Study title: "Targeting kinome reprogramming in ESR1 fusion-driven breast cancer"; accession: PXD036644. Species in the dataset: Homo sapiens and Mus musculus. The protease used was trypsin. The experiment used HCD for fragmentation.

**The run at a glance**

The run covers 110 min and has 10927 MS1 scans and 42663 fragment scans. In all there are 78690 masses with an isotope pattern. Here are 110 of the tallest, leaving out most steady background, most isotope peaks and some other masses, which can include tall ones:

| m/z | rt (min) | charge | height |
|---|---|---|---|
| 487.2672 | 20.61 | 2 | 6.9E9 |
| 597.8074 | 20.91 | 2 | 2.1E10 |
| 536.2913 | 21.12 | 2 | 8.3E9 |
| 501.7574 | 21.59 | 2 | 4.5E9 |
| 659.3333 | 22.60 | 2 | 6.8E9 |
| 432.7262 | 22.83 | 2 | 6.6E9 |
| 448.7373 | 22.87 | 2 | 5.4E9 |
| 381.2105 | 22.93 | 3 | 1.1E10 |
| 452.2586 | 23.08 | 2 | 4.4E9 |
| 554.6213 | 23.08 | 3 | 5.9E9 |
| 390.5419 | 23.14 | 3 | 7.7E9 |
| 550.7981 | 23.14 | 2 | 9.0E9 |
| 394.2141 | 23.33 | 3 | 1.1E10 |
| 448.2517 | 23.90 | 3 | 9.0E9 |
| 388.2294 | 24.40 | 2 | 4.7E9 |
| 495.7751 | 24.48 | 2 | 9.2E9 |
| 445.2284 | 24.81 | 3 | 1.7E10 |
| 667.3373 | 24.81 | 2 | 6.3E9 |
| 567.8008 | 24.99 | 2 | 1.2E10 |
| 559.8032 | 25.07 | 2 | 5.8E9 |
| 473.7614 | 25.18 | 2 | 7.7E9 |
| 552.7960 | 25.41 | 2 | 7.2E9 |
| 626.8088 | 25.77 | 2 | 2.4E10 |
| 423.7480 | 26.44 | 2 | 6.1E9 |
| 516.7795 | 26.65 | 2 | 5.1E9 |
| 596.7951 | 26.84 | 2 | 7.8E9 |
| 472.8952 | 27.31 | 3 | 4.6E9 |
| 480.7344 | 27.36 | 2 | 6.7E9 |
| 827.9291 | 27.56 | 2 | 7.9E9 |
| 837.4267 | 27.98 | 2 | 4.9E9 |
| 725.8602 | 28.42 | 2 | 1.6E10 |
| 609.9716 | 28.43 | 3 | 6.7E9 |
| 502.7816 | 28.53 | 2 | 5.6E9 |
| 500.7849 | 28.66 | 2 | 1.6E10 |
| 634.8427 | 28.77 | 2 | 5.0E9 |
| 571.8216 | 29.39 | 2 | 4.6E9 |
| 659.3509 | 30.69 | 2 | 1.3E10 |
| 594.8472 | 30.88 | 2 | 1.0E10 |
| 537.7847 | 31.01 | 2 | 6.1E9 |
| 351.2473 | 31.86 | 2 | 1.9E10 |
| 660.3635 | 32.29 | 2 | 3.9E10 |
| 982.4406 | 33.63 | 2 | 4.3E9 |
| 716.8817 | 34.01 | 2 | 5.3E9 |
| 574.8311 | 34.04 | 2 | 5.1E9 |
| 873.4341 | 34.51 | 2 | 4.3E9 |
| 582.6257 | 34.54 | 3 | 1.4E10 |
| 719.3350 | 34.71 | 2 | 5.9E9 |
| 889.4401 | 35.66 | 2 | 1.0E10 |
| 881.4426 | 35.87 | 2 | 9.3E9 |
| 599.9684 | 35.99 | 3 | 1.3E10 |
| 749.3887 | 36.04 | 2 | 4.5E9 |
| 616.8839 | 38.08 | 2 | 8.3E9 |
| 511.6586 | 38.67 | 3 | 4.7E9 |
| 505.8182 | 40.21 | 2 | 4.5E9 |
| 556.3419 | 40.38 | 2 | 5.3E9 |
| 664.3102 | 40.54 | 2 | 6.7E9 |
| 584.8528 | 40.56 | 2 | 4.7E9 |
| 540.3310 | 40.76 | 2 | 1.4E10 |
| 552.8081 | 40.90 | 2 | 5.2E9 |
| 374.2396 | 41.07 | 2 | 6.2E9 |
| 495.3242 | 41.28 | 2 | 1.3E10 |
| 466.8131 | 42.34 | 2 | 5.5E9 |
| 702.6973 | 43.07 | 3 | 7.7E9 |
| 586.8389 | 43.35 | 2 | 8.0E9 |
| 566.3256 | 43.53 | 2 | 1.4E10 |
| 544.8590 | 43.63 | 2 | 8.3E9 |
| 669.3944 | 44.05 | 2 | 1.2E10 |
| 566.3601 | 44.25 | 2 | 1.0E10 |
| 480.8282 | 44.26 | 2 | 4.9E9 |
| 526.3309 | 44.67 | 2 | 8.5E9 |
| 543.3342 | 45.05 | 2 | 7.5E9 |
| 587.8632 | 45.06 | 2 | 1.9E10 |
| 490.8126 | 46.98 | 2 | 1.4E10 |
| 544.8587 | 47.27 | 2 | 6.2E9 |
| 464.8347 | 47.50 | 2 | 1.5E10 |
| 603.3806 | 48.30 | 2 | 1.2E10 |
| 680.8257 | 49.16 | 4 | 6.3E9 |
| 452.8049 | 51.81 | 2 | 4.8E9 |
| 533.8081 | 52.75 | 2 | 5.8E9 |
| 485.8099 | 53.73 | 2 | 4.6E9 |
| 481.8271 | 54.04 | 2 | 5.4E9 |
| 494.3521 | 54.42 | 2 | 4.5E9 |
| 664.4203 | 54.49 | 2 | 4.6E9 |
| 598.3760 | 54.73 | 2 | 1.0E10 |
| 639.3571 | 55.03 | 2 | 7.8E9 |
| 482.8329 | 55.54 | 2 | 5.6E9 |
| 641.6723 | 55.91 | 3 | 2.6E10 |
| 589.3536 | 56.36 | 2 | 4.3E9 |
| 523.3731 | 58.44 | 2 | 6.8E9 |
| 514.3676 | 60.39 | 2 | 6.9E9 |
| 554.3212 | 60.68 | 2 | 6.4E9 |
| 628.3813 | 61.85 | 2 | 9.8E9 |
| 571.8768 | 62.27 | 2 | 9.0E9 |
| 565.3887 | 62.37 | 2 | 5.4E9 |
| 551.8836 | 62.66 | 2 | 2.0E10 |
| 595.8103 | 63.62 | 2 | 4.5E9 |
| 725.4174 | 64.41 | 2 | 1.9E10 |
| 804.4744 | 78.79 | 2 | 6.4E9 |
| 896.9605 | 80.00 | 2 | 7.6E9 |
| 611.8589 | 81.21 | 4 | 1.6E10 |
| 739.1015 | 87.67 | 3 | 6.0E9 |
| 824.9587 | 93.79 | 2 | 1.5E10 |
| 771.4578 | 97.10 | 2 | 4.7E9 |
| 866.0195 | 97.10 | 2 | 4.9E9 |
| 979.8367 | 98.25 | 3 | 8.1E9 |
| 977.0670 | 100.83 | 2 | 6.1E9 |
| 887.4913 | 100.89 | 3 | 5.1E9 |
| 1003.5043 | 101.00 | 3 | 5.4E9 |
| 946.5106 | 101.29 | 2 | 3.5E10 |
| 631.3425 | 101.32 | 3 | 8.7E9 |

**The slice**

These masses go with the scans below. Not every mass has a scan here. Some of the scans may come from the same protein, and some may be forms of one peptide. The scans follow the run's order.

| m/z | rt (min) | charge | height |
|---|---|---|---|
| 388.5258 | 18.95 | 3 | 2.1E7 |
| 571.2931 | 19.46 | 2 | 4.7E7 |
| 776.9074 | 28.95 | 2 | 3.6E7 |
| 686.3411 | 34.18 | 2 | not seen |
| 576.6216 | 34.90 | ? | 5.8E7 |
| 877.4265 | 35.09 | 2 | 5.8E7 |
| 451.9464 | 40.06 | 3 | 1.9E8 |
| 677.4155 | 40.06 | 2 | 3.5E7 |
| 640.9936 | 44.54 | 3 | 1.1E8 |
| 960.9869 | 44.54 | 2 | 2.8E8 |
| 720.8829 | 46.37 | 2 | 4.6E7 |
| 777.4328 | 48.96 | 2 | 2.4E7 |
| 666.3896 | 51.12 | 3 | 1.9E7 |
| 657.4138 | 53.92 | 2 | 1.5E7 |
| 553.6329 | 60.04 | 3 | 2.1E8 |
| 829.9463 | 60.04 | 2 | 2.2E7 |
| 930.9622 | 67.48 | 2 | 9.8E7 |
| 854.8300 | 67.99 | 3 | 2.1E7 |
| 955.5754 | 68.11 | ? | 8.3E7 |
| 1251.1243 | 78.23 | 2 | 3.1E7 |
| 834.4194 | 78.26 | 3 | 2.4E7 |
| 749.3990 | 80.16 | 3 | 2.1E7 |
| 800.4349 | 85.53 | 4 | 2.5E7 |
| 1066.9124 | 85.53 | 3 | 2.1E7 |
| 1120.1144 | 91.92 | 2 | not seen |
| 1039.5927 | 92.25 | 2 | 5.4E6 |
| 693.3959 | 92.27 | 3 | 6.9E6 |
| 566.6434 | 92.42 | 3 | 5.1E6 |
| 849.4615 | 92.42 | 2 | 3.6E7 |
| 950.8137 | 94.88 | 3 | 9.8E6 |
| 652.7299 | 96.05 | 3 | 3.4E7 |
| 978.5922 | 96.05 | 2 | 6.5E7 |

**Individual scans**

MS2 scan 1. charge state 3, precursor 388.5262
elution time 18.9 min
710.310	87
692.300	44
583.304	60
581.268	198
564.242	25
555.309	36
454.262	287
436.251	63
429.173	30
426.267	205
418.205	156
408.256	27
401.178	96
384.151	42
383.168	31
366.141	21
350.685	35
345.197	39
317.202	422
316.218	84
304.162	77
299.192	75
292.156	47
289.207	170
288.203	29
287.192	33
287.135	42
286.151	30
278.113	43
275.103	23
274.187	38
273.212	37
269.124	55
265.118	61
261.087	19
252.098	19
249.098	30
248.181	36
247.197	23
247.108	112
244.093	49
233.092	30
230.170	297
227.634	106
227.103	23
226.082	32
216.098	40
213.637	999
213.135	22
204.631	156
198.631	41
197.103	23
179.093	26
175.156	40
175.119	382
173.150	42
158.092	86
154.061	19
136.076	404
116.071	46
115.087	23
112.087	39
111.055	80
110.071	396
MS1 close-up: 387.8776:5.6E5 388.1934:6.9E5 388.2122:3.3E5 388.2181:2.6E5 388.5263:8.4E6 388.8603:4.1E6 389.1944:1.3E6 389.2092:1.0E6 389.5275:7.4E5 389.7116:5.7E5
Labelled peaks: Imm-H (110.071), Imm-R-NH3 (112.087), Imm-Y (136.076), y1-NH3 (158.092), y1 (175.119), int(NE-CO) (216.098), int(NE-H2O) (226.082), b2++ (227.634), cleaved tag (230.170), int(NE) (244.093), int(YN) (278.113), y2-H2O (286.151), y2-NH3 (287.135), a1 (289.207), b3++ (292.156), y2 (304.162), b1 (317.202), y3-NH3 (401.178), y3 (418.205), a2 (426.267), b2-H2O (436.251), b2 (454.262), a3 (555.309), y4-NH3 (564.242), y4 (581.268), b3 (583.304), y5-H2O (692.300), y5 (710.310)
Proposed peptide: [+229.1629]-SHEYNER
Chance of being right: 0.99
From: Centromere protein F (CENPF, P49454)

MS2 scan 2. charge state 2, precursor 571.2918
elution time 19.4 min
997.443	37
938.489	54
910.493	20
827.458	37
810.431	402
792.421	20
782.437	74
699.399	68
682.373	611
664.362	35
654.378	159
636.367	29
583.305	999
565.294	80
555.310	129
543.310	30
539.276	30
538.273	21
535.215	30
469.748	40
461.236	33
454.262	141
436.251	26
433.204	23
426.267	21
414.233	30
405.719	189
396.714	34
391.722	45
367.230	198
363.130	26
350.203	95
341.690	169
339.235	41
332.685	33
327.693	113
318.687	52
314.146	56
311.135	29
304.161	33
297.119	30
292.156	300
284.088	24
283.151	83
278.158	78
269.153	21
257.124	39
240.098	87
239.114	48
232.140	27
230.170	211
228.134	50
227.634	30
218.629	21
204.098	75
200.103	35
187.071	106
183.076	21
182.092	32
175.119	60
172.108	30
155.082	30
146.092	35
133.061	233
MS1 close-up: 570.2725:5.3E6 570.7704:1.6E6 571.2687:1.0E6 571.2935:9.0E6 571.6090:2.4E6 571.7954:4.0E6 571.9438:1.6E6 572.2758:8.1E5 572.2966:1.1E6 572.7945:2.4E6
Labelled peaks: y1 (133.061), int(QA-CO) (172.108), y2-NH3 (187.071), int(QA) (200.103), y2 (204.098), int(VQ) (228.134), cleaved tag (230.170), int(QQ) (257.124), y3-H2O (314.146), b4-H2O++ (332.685), a1 (339.235), b4++ (341.690), b1 (367.230), b5-H2O++ (396.714), b5++ (405.719), a2 (426.267), b2-H2O (436.251), b2 (454.262), b6-NH3++ (461.236), b6++ (469.748), a3 (555.310), b3-H2O (565.294), b3 (583.305), a4 (654.378), b4-H2O (664.362), b4 (682.373), a5 (782.437), b5-H2O (792.421), b5 (810.431), a6 (910.493), b6 (938.489)
Proposed peptide: [+229.1629]-HSEVQQAN
Chance of being right: 0.99
From: Coatomer subunit beta' (COPB2, P35606)

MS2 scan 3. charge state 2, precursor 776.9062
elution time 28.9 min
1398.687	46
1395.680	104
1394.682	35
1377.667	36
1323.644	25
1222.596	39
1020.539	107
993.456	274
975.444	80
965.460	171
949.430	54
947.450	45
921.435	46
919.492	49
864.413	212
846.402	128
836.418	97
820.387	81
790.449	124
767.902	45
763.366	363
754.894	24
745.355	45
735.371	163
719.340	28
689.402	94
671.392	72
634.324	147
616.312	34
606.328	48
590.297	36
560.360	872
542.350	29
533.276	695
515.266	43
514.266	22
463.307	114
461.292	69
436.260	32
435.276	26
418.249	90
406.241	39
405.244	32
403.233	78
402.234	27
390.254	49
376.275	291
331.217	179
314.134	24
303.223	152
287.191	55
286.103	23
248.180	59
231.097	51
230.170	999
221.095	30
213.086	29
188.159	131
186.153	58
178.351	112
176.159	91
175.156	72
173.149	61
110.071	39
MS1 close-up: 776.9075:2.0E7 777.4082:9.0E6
Labelled peaks: int(TE-H2O) (213.086), cleaved tag (230.170), int(TE) (231.097), a1 (303.223), int(EPS) (314.134), b1 (331.217), y1 (376.275), a2 (390.254), b2 (418.249), y2 (463.307), b3-H2O (515.266), b3 (533.276), y3-H2O (542.350), y3 (560.360), a4 (606.328), b4-H2O (616.312), b4 (634.324), y4-H2O (671.392), y4 (689.402), a5 (735.371), b5-H2O (745.355), b5 (763.366), precursor-H2O++ (767.902), y5 (790.449), a6 (836.418), b6-H2O (846.402), b6 (864.413), y6 (919.492), a7 (965.460), b7-H2O (975.444), b7 (993.456), y7 (1020.539), y9 (1222.596)
Proposed peptide: [+229.1629]-TSDTETEPSK[+229.1629]
Chance of being right: 0.99
From: Proliferation marker protein Ki-67 (MKI67, P46013)

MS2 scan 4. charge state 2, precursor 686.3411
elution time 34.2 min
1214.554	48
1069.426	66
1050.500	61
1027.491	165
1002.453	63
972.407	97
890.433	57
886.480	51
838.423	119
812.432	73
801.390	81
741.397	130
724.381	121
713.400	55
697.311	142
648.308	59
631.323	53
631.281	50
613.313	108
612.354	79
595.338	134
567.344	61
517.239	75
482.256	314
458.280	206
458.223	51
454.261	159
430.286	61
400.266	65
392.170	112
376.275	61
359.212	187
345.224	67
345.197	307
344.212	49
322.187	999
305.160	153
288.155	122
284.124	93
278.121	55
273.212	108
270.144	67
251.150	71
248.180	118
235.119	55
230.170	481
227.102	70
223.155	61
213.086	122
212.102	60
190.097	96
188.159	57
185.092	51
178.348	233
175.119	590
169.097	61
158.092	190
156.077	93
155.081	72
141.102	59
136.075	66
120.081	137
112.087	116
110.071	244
Labelled peaks: Imm-H (110.071), Imm-R-NH3 (112.087), Imm-F (120.081), y1-NH3 (158.092), y1 (175.119), int(PD-CO) (185.092), int(NP) (212.102), int(PD) (213.086), int(HL-CO) (223.155), cleaved tag (230.170), int(HL) (251.150), y2-NH3 (305.160), y2 (322.187), b1 (345.197), a2 (454.261), b2 (482.256), y4-NH3 (517.239), a3 (567.344), b3 (595.338), y5-NH3 (631.281), y5 (648.308), b4 (724.381), b5 (838.423), y7 (890.433), y8 (1027.491), b7 (1050.500)
Proposed peptide: [+229.1629]-DHLENPDFR
Chance of being right: 0.90
From: 1-phosphatidylinositol 4,5-bisphosphate phosphodiesterase gamma-2 (Plcg2, Q8CIH5, Mus musculus)

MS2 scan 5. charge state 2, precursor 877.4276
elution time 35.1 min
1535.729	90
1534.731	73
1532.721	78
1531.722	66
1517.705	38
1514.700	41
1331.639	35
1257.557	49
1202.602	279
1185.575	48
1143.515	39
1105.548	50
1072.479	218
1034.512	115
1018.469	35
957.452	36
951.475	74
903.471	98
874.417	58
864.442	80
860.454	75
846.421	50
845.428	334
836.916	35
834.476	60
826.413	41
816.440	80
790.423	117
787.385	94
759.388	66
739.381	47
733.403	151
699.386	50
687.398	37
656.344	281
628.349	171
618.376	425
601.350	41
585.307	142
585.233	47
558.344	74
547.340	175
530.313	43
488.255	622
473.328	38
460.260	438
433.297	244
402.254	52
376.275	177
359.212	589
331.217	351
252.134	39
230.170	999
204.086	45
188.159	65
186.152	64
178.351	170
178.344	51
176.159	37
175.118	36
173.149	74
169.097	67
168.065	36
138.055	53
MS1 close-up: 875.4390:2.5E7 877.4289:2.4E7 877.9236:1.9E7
Labelled peaks: int(PA) (169.097), cleaved tag (230.170), a1 (331.217), b1 (359.212), y1 (376.275), y2 (433.297), a2 (460.260), b2 (488.255), y3-NH3 (530.313), y3 (547.340), b3 (585.307), y4-NH3 (601.350), y4 (618.376), a4 (628.349), b4 (656.344), y5 (733.403), b5-CH4SO (739.381), b6-CH4SO (826.413), precursor-CH4SO++ (845.428), y6 (864.442), y7 (951.475), b7-CH4SO (957.452), y8-CH4SO (1034.512), b8-CH4SO (1072.479), y9-CH4SO (1105.548), b9-CH4SO (1143.515), y10-CH4SO (1202.602), b10-CH4SO (1257.557), y11-CH4SO (1331.639)
Proposed peptide: [+229.1629]-EEPAM[+15.9949]SMDANGK[+229.1629]
Chance of being right: 0.80
Competing matches: [+229.1629]-EEPAMSM[+15.9949]DANGK[+229.1629], 0.15
The doubt is over which residue is modified.
From: Coatomer subunit beta' (COPB2, P35606)

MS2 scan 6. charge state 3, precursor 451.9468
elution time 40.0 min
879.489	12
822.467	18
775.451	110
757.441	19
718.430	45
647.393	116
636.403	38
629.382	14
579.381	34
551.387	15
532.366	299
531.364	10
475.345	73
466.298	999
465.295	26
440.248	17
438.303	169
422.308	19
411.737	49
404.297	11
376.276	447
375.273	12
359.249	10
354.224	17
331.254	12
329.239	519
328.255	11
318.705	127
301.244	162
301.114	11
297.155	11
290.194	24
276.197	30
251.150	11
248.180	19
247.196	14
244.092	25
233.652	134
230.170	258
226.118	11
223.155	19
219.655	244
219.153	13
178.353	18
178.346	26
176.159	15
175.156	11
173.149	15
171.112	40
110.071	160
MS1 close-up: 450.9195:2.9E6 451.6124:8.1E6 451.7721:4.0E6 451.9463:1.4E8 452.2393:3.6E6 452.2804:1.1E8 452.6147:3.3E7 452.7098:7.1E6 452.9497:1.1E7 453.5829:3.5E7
Labelled peaks: Imm-H (110.071), int(IG) (171.112), int(HI-CO) (223.155), cleaved tag (230.170), b2++ (233.652), int(GAD) (244.092), int(HI) (251.150), b3++ (290.194), int(GADG) (301.114), a1 (301.244), b4++ (318.705), b1 (329.239), b5++ (354.224), y1-NH3 (359.249), y1 (376.276), b6++ (411.737), a2 (438.303), b7++ (440.248), b2 (466.298), y2 (475.345), y3 (532.366), a3 (551.387), b3 (579.381), y4-H2O (629.382), b4 (636.403), y4 (647.393), y5 (718.430), y6-H2O (757.441), y6 (775.451), b6 (822.467), b7 (879.489)
Proposed peptide: [+229.1629]-VHIGADGVK[+229.1629]
Chance of being right: 0.99
From: AHNAK nucleoprotein (Ahnak, E9Q616, Mus musculus)

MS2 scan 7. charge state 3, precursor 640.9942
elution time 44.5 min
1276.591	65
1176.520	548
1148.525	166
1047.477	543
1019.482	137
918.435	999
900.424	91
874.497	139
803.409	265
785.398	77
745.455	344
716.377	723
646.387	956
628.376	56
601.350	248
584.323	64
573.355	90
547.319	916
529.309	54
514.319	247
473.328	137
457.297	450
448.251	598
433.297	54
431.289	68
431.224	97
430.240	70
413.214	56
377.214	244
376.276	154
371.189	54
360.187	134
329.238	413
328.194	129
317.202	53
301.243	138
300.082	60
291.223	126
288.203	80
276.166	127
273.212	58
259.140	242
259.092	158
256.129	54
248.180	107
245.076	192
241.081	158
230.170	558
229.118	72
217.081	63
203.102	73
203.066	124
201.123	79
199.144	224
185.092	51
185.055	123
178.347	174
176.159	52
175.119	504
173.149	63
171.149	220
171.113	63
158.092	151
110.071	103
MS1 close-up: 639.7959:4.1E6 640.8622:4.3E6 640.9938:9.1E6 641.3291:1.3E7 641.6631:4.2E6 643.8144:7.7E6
Labelled peaks: y1-NH3 (158.092), int(VA) (171.113), int(VV-CO) (171.149), y1 (175.119), int(SD-H2O) (185.055), int(TT-H2O) (185.092), int(VV) (199.144), int(EV-CO) (201.123), int(SD) (203.066), int(TT) (203.102), int(DE-CO) (217.081), int(EV) (229.118), cleaved tag (230.170), int(EE-H2O) (241.081), int(DE) (245.076), int(EE) (259.092), y2-NH3 (259.140), y2 (276.166), a1 (301.243), b1 (329.238), y3-NH3 (360.187), y3 (377.214), y4-H2O (430.240), y4-NH3 (431.224), y4 (448.251), b2 (457.297), b3 (514.319), y5-H2O (529.309), y5 (547.319), a4 (573.355), b4-NH3 (584.323), b4 (601.350), y6-H2O (628.376), y6 (646.387), b5 (716.377), y7 (745.455), b6-H2O (785.398), b6 (803.409), y8 (874.497), b7-H2O (900.424), b7 (918.435), a8 (1019.482), b8 (1047.477), a9 (1148.525), b9 (1176.520)
Proposed peptide: [+229.1629]-VQGSDSDEEVVVATTR
Chance of being right: 0.99
From: Valine--tRNA ligase (VARS1, P26640)

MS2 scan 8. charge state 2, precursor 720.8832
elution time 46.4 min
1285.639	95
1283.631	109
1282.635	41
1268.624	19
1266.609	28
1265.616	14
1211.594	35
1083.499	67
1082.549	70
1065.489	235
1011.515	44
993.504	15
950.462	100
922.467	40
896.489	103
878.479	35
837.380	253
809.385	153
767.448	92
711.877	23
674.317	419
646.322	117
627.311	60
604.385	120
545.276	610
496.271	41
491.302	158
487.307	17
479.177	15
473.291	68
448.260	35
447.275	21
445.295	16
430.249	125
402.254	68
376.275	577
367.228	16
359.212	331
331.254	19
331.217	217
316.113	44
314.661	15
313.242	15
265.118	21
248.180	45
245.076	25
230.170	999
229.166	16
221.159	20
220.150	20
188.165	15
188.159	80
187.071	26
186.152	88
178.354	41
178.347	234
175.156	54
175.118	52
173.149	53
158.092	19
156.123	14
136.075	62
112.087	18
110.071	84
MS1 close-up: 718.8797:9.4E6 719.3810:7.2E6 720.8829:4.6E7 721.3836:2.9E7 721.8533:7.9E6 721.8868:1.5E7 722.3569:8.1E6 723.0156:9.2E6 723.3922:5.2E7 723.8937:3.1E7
Labelled peaks: Imm-Y (136.075), int(AD) (187.071), cleaved tag (230.170), int(DE) (245.076), int(ADE) (316.113), a1 (331.217), b1 (359.212), y1 (376.275), a2 (402.254), b2 (430.249), y2-H2O (473.291), int(ADEY) (479.177), y2 (491.302), b3 (545.276), y3 (604.385), a4 (646.322), b4 (674.317), precursor-H2O++ (711.877), y4 (767.448), a5 (809.385), b5 (837.380), y5-H2O (878.479), y5 (896.489), a6 (922.467), b6 (950.462), y6-H2O (993.504), y6 (1011.515), b7 (1065.489), y7 (1082.549)
Proposed peptide: [+229.1629]-EADEYLDK[+229.1629]
Chance of being right: 0.99
From: Centromere protein F (CENPF, P49454)

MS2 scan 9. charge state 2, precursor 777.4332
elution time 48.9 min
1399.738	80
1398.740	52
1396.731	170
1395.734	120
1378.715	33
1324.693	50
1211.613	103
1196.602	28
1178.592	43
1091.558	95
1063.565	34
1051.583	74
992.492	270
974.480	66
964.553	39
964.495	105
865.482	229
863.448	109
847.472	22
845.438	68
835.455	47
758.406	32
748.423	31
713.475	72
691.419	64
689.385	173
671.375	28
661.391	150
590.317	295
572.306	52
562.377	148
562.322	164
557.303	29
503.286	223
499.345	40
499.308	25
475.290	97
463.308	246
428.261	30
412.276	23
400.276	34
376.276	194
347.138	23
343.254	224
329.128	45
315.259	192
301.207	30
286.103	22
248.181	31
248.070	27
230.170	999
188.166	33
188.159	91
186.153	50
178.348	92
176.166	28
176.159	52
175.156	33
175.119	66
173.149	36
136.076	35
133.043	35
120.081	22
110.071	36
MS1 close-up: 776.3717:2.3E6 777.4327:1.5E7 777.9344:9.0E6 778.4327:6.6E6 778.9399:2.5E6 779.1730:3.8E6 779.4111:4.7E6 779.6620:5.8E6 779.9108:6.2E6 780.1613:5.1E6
Labelled peaks: Imm-C(cam) (133.043), cleaved tag (230.170), int(C[+57.0215]S) (248.070), a1 (315.259), int(C[+57.0215]SV-H2O) (329.128), b1 (343.254), int(C[+57.0215]SV) (347.138), y1 (376.276), y2 (463.308), a2 (475.290), b2 (503.286), a3 (562.322), y3 (562.377), b3-H2O (572.306), b3 (590.317), a4 (661.391), b4-H2O (671.375), b4 (689.385), y4 (691.419), b5-H2O (758.406), a6 (835.455), b6-H2O (845.438), y6-H2O (847.472), b6 (863.448), y6 (865.482), a7 (964.495), y7 (964.553), b7-H2O (974.480), b7 (992.492), y8 (1051.583), a8 (1063.565), b8 (1091.558), b9 (1178.592), y9 (1211.613)
Proposed peptide: [+229.1629]-LC[+57.0215]SVSSEVSK[+229.1629]
Chance of being right: 0.99
From: Adhesion G protein-coupled receptor E1 (Adgre1, Q61549, Mus musculus)

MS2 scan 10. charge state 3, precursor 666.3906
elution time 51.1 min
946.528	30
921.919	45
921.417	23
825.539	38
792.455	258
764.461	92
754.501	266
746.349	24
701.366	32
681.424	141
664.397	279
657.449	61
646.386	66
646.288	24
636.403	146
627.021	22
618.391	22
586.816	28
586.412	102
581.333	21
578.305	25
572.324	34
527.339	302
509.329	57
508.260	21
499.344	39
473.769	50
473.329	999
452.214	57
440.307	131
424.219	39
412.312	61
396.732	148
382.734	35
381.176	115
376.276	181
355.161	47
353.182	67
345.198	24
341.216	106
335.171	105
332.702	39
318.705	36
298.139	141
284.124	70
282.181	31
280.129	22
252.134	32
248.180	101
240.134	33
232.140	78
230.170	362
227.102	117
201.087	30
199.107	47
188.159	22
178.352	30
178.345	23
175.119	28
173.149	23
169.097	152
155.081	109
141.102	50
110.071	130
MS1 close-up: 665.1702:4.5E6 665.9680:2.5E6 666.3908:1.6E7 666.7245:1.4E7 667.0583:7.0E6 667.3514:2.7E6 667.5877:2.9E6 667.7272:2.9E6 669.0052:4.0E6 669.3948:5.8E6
Labelled peaks: Imm-H (110.071), int(AP-CO) (141.102), int(PG) (155.081), int(AP) (169.097), int(PE-CO) (199.107), int(EA) (201.087), int(PE) (227.102), cleaved tag (230.170), int(APA) (240.134), int(PGP) (252.134), int(PEA-H2O) (280.129), int(PAL) (282.181), int(GPE) (284.124), int(PEA) (298.139), b4++ (332.702), int(GPEA) (355.161), y1 (376.276), int(PGPE) (381.176), b5++ (396.732), a2 (412.312), b2 (440.307), int(PGPEA) (452.214), y2 (473.329), b7++ (473.769), a3 (499.344), b3-H2O (509.329), b3 (527.339), b9-NH3++ (578.305), y3 (586.412), b9++ (586.816), a4 (636.403), b4-H2O (646.386), y4 (657.449), b4 (664.397), y5 (754.501), a5 (764.461), b5 (792.455), y6 (825.539), b7 (946.528)
Proposed peptide: [+229.1629]-PLSHQPGPEAPALPK[+229.1629]
Chance of being right: 0.99
From: Valine--tRNA ligase (VARS1, P26640)

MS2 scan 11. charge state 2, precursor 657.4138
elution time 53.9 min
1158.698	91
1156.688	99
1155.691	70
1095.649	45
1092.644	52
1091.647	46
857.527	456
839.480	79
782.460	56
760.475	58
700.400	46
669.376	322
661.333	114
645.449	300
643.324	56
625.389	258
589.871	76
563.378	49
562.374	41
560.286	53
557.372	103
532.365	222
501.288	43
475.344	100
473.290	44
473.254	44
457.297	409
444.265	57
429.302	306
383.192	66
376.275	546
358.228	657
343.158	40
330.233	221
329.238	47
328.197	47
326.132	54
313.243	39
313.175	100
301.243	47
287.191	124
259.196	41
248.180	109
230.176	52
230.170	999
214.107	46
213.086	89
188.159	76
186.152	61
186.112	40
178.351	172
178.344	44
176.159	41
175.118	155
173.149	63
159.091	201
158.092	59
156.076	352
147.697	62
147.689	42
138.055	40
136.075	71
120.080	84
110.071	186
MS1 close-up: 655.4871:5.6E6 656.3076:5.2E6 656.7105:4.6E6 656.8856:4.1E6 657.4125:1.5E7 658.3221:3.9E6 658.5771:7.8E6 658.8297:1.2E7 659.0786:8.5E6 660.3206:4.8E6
Labelled peaks: int(PD) (213.086), cleaved tag (230.170), a1 (259.196), b1 (287.191), a2 (330.233), b2 (358.228), y1 (376.275), int(AVPD) (383.192), a3 (429.302), b3 (457.297), y2 (475.344), y3 (532.365), y4 (645.449), b5 (669.376), y5 (760.475), b6 (782.460), b7 (839.480), y6 (857.527)
Proposed peptide: [+229.1629]-GAVPDIGVK[+229.1629]
Chance of being right: 0.99
From: AHNAK nucleoprotein (Ahnak, E9Q616, Mus musculus)

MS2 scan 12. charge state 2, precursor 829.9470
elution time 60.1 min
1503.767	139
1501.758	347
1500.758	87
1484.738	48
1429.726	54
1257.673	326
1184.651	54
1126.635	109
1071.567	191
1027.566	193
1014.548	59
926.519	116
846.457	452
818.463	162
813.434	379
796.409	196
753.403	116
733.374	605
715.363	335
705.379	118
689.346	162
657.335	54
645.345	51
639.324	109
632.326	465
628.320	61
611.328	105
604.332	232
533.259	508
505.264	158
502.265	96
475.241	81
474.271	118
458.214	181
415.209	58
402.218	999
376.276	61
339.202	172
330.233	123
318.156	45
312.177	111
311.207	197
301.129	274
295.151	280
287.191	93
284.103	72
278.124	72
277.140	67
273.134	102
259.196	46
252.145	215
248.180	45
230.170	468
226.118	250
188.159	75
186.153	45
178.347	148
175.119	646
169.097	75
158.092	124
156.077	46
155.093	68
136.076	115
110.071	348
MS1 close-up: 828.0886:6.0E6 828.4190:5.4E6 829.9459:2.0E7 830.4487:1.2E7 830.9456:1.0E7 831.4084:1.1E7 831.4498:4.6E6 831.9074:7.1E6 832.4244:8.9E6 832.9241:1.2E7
Labelled peaks: Imm-H (110.071), Imm-Y (136.076), y1-NH3 (158.092), int(PA) (169.097), y1 (175.119), int(PAG) (226.118), cleaved tag (230.170), a1 (259.196), int(YH-CO) (273.134), b1 (287.191), y2-NH3 (295.151), int(YH) (301.129), y2 (312.177), int(LPAG) (339.202), b2 (402.218), y3-NH3 (458.214), y3 (475.241), int(PAGIY) (502.265), a3 (505.264), b3 (533.259), a4 (604.332), y5-NH3 (628.320), b4 (632.326), int(PAGIYH) (639.324), y5 (645.345), a5 (705.379), b5-H2O (715.363), b5 (733.374), y7-NH3 (796.409), y7 (813.434), a6 (818.463), b6 (846.457), y8 (926.519), b8 (1014.548), y9 (1027.566), b9 (1071.567), y10 (1126.635), b10 (1184.651), y11 (1257.673)
Proposed peptide: [+229.1629]-GDMVTLPAGIYHR
Chance of being right: 0.99
From: Acireductone dioxygenase (ADI1, Q9BV57)

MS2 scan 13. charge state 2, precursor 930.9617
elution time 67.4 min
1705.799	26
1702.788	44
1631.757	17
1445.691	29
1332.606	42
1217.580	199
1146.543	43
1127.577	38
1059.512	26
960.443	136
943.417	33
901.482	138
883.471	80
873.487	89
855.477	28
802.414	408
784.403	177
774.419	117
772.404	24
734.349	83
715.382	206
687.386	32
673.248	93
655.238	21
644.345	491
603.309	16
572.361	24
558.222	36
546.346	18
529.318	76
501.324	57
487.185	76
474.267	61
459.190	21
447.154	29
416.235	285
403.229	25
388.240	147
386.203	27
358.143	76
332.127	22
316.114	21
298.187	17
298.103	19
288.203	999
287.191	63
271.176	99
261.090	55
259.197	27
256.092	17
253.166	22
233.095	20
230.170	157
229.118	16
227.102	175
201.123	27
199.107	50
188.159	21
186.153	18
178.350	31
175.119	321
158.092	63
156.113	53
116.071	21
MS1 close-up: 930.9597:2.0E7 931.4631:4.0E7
Labelled peaks: y1-NH3 (158.092), y1 (175.119), int(PE-CO) (199.107), int(ID-CO) (201.123), int(PE) (227.102), int(ID) (229.118), cleaved tag (230.170), int(EM-CO) (233.095), a1 (259.197), int(EM) (261.090), y2-NH3 (271.176), b1 (287.191), y2 (288.203), int(EAD-H2O) (298.103), int(EAD) (316.114), int(MEA) (332.127), int(PEM) (358.143), y3-NH3 (386.203), a2 (388.240), y3 (403.229), b2 (416.235), int(MEAD) (447.154), y4 (474.267), int(PEME) (487.185), a3 (501.324), b3 (529.318), int(PEMEA) (558.222), y5 (603.309), b4 (644.345), int(PEMEAD) (673.248), a5 (687.386), b5 (715.382), y6 (734.349), a6 (774.419), b6-H2O (784.403), b6 (802.414), a7 (873.487), b7-H2O (883.471), b7 (901.482), y8-NH3 (943.417), y8 (960.443), y9 (1059.512), b9 (1127.577), y10 (1146.543), y11 (1217.580), y12 (1332.606), y13 (1445.691)
Proposed peptide: [+229.1629]-GEIDASVPEMEADLR
Chance of being right: 0.99
From: AHNAK nucleoprotein (Ahnak, E9Q616, Mus musculus)

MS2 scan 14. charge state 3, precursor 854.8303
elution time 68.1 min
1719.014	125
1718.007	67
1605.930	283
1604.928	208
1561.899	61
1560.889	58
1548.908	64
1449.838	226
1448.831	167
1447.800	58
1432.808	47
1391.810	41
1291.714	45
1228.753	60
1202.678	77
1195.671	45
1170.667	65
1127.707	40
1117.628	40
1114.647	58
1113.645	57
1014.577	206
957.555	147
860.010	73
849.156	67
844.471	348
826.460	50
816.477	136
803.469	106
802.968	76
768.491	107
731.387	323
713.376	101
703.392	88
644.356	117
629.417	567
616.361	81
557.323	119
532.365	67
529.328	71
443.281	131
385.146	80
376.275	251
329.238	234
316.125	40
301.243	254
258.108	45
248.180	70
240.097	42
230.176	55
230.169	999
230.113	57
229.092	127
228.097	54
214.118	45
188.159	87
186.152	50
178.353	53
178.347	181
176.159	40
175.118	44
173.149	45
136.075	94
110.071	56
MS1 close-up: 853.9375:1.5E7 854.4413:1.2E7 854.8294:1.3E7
Labelled peaks: Imm-Y (136.075), int(GVG) (214.118), int(NN) (229.092), int(TQ) (230.113), cleaved tag (230.169), a1 (301.243), int(NNS) (316.125), b1 (329.238), y1 (376.275), b2 (443.281), a3 (529.328), y3 (532.365), b3 (557.323), a4 (616.361), y4 (629.417), b4 (644.356), a5 (703.392), b5-H2O (713.376), b5 (731.387), y5-NH3 (768.491), y13++ (802.968), y13++ iso1 (803.469), a6 (816.477), b6-H2O (826.460), b6 (844.471), b7 (957.555), b8 (1014.577), b9 (1113.645), b9 iso1 (1114.647), y8 (1127.707), b10 (1170.667), y9 (1228.753), y10 (1391.810), y11 (1448.831), y11 iso1 (1449.838), y13 (1604.928), y13 iso1 (1605.930), y14 (1718.007), y14 iso1 (1719.014)
Proposed peptide: [+229.1629]-VNNSSLIGVGYTQTLRPGVK[+229.1629] picked at isotope +1
Chance of being right: 0.90
From: Non-selective voltage-gated ion channel VDAC2 (VDAC2, P45880)

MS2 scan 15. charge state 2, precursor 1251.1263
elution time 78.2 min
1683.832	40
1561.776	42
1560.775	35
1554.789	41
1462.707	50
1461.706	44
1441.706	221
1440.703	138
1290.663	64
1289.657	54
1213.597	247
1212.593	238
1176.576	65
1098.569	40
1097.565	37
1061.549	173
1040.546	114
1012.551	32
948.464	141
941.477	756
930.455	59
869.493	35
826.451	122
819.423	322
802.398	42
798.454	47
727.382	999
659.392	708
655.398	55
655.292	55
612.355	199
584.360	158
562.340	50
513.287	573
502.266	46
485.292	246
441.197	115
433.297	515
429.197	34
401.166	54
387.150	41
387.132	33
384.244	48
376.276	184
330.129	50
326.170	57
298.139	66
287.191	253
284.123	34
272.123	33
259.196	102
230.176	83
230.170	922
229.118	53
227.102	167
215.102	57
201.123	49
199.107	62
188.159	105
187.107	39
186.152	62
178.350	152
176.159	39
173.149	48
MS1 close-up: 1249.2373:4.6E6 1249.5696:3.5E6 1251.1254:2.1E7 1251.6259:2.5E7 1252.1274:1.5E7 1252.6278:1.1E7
Labelled peaks: int(VD-CO) (187.107), int(PE-CO) (199.107), int(EV-CO) (201.123), int(VD) (215.102), int(PE) (227.102), int(EV) (229.118), cleaved tag (230.170), a1 (259.196), int(DVG) (272.123), int(PEG) (284.123), b1 (287.191), int(PEV) (326.170), int(DVD) (330.129), y1 (376.276), b2 (384.244), int(EC[+57.0215]P) (387.132), int(DVGD) (387.150), int(GDID) (401.166), int(VDVD) (429.197), y2 (433.297), int(PEVD) (441.197), a3 (485.292), b3 (513.287), y3 (562.340), a4 (584.360), b4 (612.355), int(PEVDVD) (655.292), y4 (659.392), b5 (727.382), a6 (798.454), y5-NH3 (802.398), y5 (819.423), b6 (826.451), y6-H2O (930.455), b7 (941.477), y6 (948.464), a8 (1012.551), b8 (1040.546), y7 (1061.549), b9 (1097.565), b9 iso1 (1098.569), y8 (1176.576), b10 (1212.593), b10 iso1 (1213.597), y9 (1289.657), y9 iso1 (1290.663), b12 (1440.703), b12 iso1 (1441.706), y11 (1461.706), y11 iso1 (1462.707), y12 (1560.775), y12 iso1 (1561.776)
Proposed peptide: [+229.1629]-GPEVDVDVGDIDIEC[+57.0215]PEGK[+229.1629]
Chance of being right: 0.99
From: AHNAK nucleoprotein (Ahnak, E9Q616, Mus musculus)

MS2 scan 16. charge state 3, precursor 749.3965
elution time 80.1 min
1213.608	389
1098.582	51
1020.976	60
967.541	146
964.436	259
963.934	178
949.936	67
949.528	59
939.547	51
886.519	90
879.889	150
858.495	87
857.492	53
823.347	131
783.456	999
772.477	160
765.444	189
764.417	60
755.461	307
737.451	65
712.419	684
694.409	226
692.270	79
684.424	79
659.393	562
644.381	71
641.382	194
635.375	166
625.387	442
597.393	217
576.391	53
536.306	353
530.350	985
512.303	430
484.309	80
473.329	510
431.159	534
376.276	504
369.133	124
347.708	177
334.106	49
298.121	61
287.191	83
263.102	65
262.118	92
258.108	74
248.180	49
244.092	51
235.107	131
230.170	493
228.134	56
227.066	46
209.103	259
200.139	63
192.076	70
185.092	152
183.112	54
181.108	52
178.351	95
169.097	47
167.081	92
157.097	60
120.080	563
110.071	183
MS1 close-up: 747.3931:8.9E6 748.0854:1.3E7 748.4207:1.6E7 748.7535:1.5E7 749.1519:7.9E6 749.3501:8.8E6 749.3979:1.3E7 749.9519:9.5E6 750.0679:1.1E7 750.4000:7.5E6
Labelled peaks: Imm-F (120.080), int(PS-CO) (157.097), int(PS-H2O) (167.081), int(AP) (169.097), int(PS) (185.092), int(NL-CO) (200.139), int(NL) (228.134), cleaved tag (230.170), int(DF-CO) (235.107), int(FN) (262.118), int(DF) (263.102), b1 (287.191), int(SMD) (334.106), y1 (376.276), int(PSMD) (431.159), y2 (473.329), a3 (484.309), b3 (512.303), y3 (530.350), a4 (597.393), b4 (625.387), y4-H2O (641.382), y4 (659.393), a5 (684.424), int(PSMDFN) (692.270), b5-H2O (694.409), b5 (712.419), a6 (755.461), b6-H2O (765.444), y5 (772.477), b6 (783.456), y6 (886.519), a8 (939.547), b8-H2O (949.528), b8 (967.541), b9 (1098.582), b10 (1213.608)
Proposed peptide: [+229.1629]-GPQISAPSMDFNLEGPK[+229.1629]
Chance of being right: 0.99
From: AHNAK nucleoprotein (Ahnak, E9Q616, Mus musculus)

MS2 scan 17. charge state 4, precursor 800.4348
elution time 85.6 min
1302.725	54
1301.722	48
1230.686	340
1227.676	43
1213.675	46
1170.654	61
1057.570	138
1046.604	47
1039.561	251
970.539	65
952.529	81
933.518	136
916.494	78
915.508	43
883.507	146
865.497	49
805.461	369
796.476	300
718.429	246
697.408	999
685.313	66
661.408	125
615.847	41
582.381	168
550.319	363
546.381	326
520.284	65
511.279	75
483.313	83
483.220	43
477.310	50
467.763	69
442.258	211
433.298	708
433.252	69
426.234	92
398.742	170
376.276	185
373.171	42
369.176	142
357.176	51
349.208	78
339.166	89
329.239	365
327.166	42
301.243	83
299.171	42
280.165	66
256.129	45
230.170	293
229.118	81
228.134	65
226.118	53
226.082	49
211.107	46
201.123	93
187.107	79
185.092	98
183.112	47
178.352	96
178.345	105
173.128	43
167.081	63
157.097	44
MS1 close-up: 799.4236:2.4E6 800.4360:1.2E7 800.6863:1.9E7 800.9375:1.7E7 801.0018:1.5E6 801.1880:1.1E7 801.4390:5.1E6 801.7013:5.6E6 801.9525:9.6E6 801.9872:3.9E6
Labelled peaks: int(GV) (157.097), int(PS-H2O) (167.081), int(SL-CO) (173.128), int(SL-H2O) (183.112), int(PS) (185.092), int(VS) (187.107), int(SL) (201.123), int(VE-H2O) (211.107), int(VQ) (228.134), int(VE) (229.118), cleaved tag (230.170), int(APS) (256.129), int(VQA) (299.171), a1 (301.243), b1 (329.239), int(EVQ-H2O) (339.166), int(EVQ) (357.176), int(PGVD) (369.176), int(GSVE) (373.171), y1 (376.276), int(PSLQ) (426.234), y2 (433.298), b3 (483.313), y3 (546.381), b4 (582.381), y10++ (615.847), y4 (661.408), b5 (697.408), y5 (718.429), b6 (796.476), y6 (805.461), b7-H2O (865.497), b7 (883.507), y7-H2O (915.508), y7-NH3 (916.494), y7 (933.518), b8-H2O (952.529), b8 (970.539), b9-H2O (1039.561), y8 (1046.604), b9 (1057.570), b10 (1170.654), b11 (1227.676), y10 (1230.686), y11 (1301.722), y11 iso1 (1302.725)
Proposed peptide: [+229.1629]-VPGVDVSSSLGAGSVEVQAPSLQSGDIGK[+229.1629]
Chance of being right: 0.99
From: AHNAK nucleoprotein (Ahnak, E9Q616, Mus musculus)

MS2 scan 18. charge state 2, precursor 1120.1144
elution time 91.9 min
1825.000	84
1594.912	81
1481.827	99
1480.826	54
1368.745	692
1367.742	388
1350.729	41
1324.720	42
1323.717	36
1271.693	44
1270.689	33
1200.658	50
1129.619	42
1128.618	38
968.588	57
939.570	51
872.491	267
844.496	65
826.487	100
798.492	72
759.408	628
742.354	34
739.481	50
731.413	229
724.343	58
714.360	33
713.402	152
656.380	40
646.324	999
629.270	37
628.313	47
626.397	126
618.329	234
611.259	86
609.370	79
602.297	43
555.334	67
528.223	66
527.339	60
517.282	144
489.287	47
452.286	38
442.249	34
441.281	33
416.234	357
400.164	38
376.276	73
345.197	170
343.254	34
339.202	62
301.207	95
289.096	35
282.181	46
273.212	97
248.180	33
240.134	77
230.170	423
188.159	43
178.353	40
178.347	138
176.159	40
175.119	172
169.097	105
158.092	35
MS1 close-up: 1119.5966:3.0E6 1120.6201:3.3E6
Labelled peaks: y1-NH3 (158.092), int(PA) (169.097), y1 (175.119), cleaved tag (230.170), int(PAA) (240.134), a1 (273.212), int(IPA) (282.181), int(AC[+57.0215]G) (289.096), b1 (301.207), int(PALG) (339.202), int(PAAC[+57.0215]) (400.164), b2 (416.234), y4-NH3 (441.281), int(PALGL) (452.286), a3 (489.287), b3 (517.282), int(PAAC[+57.0215]GA) (528.223), y6-NH3 (609.370), a4 (618.329), y6 (626.397), b4-H2O (628.313), b4 (646.324), a5 (731.413), y7 (739.481), b5 (759.408), a6 (844.496), b6 (872.491), y10 (968.588), y11 (1128.618), y11 iso1 (1129.619), y13 (1270.689), y13 iso1 (1271.693), y14-NH3 (1350.729), y14 (1367.742), y15 (1480.826)
Proposed peptide: [+229.1629]-ADTELIPAAC[+57.0215]GATLPALGLR
Chance of being right: 0.99
From: Valine--tRNA ligase (VARS1, P26640)

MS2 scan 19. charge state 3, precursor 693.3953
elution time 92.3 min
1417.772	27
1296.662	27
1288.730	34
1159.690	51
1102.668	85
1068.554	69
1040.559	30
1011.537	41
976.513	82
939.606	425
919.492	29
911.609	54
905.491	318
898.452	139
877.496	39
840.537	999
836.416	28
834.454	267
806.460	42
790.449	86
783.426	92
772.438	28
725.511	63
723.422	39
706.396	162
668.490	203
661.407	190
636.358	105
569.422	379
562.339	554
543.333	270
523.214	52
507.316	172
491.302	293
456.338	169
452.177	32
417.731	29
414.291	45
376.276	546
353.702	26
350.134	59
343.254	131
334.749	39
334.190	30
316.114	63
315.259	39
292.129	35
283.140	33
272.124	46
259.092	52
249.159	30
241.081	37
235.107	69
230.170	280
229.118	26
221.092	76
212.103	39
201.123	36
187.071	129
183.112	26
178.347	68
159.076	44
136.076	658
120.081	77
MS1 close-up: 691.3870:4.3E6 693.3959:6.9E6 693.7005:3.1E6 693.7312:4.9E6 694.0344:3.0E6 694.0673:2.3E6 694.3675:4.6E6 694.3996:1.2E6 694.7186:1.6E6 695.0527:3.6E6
Labelled peaks: Imm-Y (136.076), int(GE-CO) (159.076), int(GE) (187.071), int(EV-CO) (201.123), int(YG) (221.092), int(EV) (229.118), cleaved tag (230.170), int(EE-H2O) (241.081), int(EE) (259.092), int(VGD) (272.124), a1 (315.259), int(GEE) (316.114), b1 (343.254), int(YGE) (350.134), y1 (376.276), b2 (456.338), y2 (491.302), y3 (562.339), b3 (569.422), y4 (661.407), b4 (668.490), b5 (725.511), y5-H2O (772.438), y5 (790.449), b6 (840.537), a7 (911.609), y6 (919.492), b7 (939.606), y7 (976.513), b8 (1102.668), b9 (1159.690), b10 (1288.730), b11 (1417.772)
Proposed peptide: [+229.1629]-LLLVGDVYGEEVADK[+229.1629]
Chance of being right: 0.99
From: Synaptojanin-2 (SYNJ2, O15056)

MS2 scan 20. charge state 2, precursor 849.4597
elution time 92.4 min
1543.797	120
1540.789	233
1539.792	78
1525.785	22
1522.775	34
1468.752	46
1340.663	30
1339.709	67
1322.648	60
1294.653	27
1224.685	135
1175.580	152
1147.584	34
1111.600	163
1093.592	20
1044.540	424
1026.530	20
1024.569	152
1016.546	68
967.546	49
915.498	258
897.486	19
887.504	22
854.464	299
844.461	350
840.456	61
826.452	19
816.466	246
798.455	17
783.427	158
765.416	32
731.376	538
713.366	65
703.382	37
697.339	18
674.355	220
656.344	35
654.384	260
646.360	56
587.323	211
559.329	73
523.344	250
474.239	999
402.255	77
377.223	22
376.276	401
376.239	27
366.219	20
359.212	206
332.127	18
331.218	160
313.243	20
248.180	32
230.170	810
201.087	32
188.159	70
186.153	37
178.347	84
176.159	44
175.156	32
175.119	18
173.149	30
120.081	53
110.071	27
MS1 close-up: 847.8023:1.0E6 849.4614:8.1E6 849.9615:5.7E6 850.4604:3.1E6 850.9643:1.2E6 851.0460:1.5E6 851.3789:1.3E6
Labelled peaks: Imm-F (120.081), int(AE) (201.087), cleaved tag (230.170), a1 (331.218), int(AEM) (332.127), b1 (359.212), y1 (376.276), b2 (474.239), y2 (523.344), a3 (559.329), b3 (587.323), a4 (646.360), y3 (654.384), b4-H2O (656.344), b4 (674.355), a5 (703.382), b5-H2O (713.366), b5 (731.376), y4-H2O (765.416), y4 (783.427), a6 (816.466), b6-H2O (826.452), precursor-H2O++ (840.456), b6 (844.461), y5 (854.464), a7 (887.504), b7-H2O (897.486), b7 (915.498), y6 (967.546), a8 (1016.546), y7 (1024.569), b8-H2O (1026.530), b8 (1044.540), y8-H2O (1093.592), y8 (1111.600), a9 (1147.584), b9 (1175.580), y9 (1224.685), a10 (1294.653), b10 (1322.648), y10 (1339.709)
Proposed peptide: [+229.1629]-EDLSGIAEMFK[+229.1629]
Chance of being right: 0.99
From: Proliferation marker protein Ki-67 (MKI67, P46013)

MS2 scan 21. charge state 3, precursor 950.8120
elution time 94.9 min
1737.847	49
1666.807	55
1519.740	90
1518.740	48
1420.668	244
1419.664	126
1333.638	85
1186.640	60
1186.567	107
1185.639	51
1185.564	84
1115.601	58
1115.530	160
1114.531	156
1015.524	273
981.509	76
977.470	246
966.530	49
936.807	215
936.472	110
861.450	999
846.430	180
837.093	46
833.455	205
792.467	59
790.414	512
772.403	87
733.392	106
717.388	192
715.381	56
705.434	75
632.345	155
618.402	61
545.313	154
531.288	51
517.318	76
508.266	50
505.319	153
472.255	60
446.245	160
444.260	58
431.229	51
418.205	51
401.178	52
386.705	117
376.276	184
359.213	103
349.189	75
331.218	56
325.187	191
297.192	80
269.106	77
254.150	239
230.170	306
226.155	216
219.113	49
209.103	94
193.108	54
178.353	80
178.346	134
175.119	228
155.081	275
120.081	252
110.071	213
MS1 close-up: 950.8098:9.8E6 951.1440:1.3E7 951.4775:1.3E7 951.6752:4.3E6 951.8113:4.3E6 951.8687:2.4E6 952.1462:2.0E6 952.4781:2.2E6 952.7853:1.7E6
Labelled peaks: Imm-H (110.071), Imm-F (120.081), int(PG) (155.081), y1 (175.119), int(AH) (209.103), int(AF) (219.113), cleaved tag (230.170), int(PGV) (254.150), int(HM) (269.106), int(APGV) (325.187), a1 (331.218), b1 (359.213), y3-NH3 (401.178), y3 (418.205), b2 (446.245), int(PGVAF) (472.255), a3 (517.318), y4 (531.288), b3 (545.313), b4 (632.345), b5-H2O (715.381), y6 (717.388), b5 (733.392), b6-H2O (772.403), b6 (790.414), a7 (833.455), y7 (846.430), b7 (861.450), y8 (977.470), b9 (1015.524), y9 (1114.531), y9 iso1 (1115.530), y10 (1185.564), b11 (1185.639), y10 iso1 (1186.567), b11 iso1 (1186.640), y12 (1419.664), y13 (1518.740)
Proposed peptide: [+229.1629]-ESVSTGAPGVAFVSFAHMESVLNER
Chance of being right: 0.99
From: Adhesion G protein-coupled receptor E1 (Adgre1, Q61549, Mus musculus)

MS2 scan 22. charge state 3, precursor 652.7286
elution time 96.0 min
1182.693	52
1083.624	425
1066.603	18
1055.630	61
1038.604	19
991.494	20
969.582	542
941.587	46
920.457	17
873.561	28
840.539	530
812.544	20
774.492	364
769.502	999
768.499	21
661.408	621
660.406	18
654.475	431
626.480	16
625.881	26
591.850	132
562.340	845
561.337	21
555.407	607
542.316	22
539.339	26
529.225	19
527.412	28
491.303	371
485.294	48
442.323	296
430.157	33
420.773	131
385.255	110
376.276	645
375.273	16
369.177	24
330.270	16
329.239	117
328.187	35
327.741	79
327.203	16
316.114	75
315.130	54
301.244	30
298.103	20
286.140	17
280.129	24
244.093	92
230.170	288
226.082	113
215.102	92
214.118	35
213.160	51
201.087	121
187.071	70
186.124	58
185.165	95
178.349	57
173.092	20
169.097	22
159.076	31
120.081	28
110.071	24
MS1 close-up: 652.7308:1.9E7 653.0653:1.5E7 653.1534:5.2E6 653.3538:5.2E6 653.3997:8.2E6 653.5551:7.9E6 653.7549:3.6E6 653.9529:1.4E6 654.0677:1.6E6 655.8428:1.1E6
Labelled peaks: int(DA-CO) (159.076), int(AE-CO) (173.092), int(IV-CO) (185.165), int(NV-CO) (186.124), int(DA) (187.071), int(AE) (201.087), int(IV) (213.160), int(NV) (214.118), int(VD) (215.102), int(EN-H2O) (226.082), cleaved tag (230.170), int(EN) (244.093), int(VDA) (286.140), int(DAE-H2O) (298.103), a1 (301.244), int(AEN) (315.130), int(DAE) (316.114), int(NVL) (327.203), int(IVD) (328.187), b1 (329.239), y1 (376.276), int(DAEN) (430.157), b2 (442.323), y2 (491.303), a3 (527.412), b3 (555.407), y3 (562.340), a4 (626.480), b4 (654.475), y4 (661.408), b5 (769.502), y5 (774.492), a6 (812.544), b6 (840.539), y6 (873.561), a7 (941.587), b7 (969.582), a8 (1055.630), b8-NH3 (1066.603), b8 (1083.624), b9 (1182.693)
Proposed peptide: [+229.1629]-VIIVDAENVLVADK[+229.1629]
Chance of being right: 0.99
From: Divergent protein kinase domain 2A (DIPK2A, Q8NDZ4)

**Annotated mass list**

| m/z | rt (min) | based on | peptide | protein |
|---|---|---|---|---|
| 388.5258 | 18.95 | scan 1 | [+229.1629]-SHEYNER | CENPF |
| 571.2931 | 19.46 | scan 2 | [+229.1629]-HSEVQQAN | COPB2 |
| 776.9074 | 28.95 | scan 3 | [+229.1629]-TSDTETEPSK[+229.1629] | MKI67 |
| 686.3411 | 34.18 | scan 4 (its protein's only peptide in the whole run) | [+229.1629]-DHLENPDFR | Plcg2 (rests on one peptide) |
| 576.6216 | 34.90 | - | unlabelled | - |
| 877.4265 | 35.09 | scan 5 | [+229.1629]-EEPAM[+15.9949]SMDANGK[+229.1629] (site uncertain) | COPB2 |
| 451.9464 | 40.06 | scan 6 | [+229.1629]-VHIGADGVK[+229.1629] | Ahnak |
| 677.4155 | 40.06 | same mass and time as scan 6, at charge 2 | [+229.1629]-VHIGADGVK[+229.1629] | Ahnak |
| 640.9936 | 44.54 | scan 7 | [+229.1629]-VQGSDSDEEVVVATTR | VARS1 |
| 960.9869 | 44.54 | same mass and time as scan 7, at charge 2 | [+229.1629]-VQGSDSDEEVVVATTR | VARS1 |
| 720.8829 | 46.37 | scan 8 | [+229.1629]-EADEYLDK[+229.1629] | CENPF |
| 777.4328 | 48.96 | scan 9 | [+229.1629]-LC[+57.0215]SVSSEVSK[+229.1629] | Adgre1 |
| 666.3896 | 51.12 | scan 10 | [+229.1629]-PLSHQPGPEAPALPK[+229.1629] | VARS1 |
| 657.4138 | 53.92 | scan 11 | [+229.1629]-GAVPDIGVK[+229.1629] | Ahnak |
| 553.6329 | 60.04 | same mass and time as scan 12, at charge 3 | [+229.1629]-GDMVTLPAGIYHR | ADI1 |
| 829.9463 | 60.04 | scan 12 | [+229.1629]-GDMVTLPAGIYHR | ADI1 |
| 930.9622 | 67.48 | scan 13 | [+229.1629]-GEIDASVPEMEADLR | Ahnak |
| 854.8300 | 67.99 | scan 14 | [+229.1629]-VNNSSLIGVGYTQTLRPGVK[+229.1629] picked at isotope +1 | VDAC2 |
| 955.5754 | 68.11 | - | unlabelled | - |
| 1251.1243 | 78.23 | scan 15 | [+229.1629]-GPEVDVDVGDIDIEC[+57.0215]PEGK[+229.1629] | Ahnak |
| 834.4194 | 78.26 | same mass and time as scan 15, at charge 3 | [+229.1629]-GPEVDVDVGDIDIEC[+57.0215]PEGK[+229.1629] | Ahnak |
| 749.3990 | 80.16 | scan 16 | [+229.1629]-GPQISAPSMDFNLEGPK[+229.1629] | Ahnak |
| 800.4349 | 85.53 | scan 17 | [+229.1629]-VPGVDVSSSLGAGSVEVQAPSLQSGDIGK[+229.1629] | Ahnak |
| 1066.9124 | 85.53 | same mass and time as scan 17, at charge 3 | [+229.1629]-VPGVDVSSSLGAGSVEVQAPSLQSGDIGK[+229.1629] | Ahnak |
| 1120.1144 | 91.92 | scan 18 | [+229.1629]-ADTELIPAAC[+57.0215]GATLPALGLR | VARS1 |
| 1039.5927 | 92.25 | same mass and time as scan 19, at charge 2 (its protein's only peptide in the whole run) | [+229.1629]-LLLVGDVYGEEVADK[+229.1629] | SYNJ2 (rests on one peptide) |
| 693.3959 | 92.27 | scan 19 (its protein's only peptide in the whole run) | [+229.1629]-LLLVGDVYGEEVADK[+229.1629] | SYNJ2 (rests on one peptide) |
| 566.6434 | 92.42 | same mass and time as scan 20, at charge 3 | [+229.1629]-EDLSGIAEMFK[+229.1629] | MKI67 |
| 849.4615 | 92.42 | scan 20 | [+229.1629]-EDLSGIAEMFK[+229.1629] | MKI67 |
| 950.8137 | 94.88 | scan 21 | [+229.1629]-ESVSTGAPGVAFVSFAHMESVLNER | Adgre1 |
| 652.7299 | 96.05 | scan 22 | [+229.1629]-VIIVDAENVLVADK[+229.1629] | DIPK2A |
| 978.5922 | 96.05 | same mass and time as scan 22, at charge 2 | [+229.1629]-VIIVDAENVLVADK[+229.1629] | DIPK2A |

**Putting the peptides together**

- Scans 1 and 8: 2 peptides of Centromere protein F (CENPF, P49454). These scans cover residues 658-664 and 2856-2863 of its 3114 residues.
- Scans 2 and 5: 2 peptides of Coatomer subunit beta' (COPB2, P35606). These scans cover residues 302-313 and 319-326 of its 906 residues.
- Scans 3 and 20: 2 peptides of Proliferation marker protein Ki-67 (MKI67, P46013). These scans cover residues 750-760 and 858-867 of its 3256 residues.
- Scans 6, 11, 13, 15, 16 and 17: 6 peptides of AHNAK nucleoprotein (Ahnak, E9Q616, Mus musculus). These scans cover residues 277-305, 1729-1747, 1909-1923, 5118-5126, 5224-5240 and 5309-5317 of its 5656 residues.
- Scans 7, 10 and 18: 3 peptides of Valine--tRNA ligase (VARS1, P26640). These scans cover residues 103-122, 215-229 and 522-537 of its 1264 residues.
- Scans 9 and 21: 2 peptides of Adhesion G protein-coupled receptor E1 (Adgre1, Q61549, Mus musculus). These scans cover residues 519-543 and 825-834 of its 931 residues.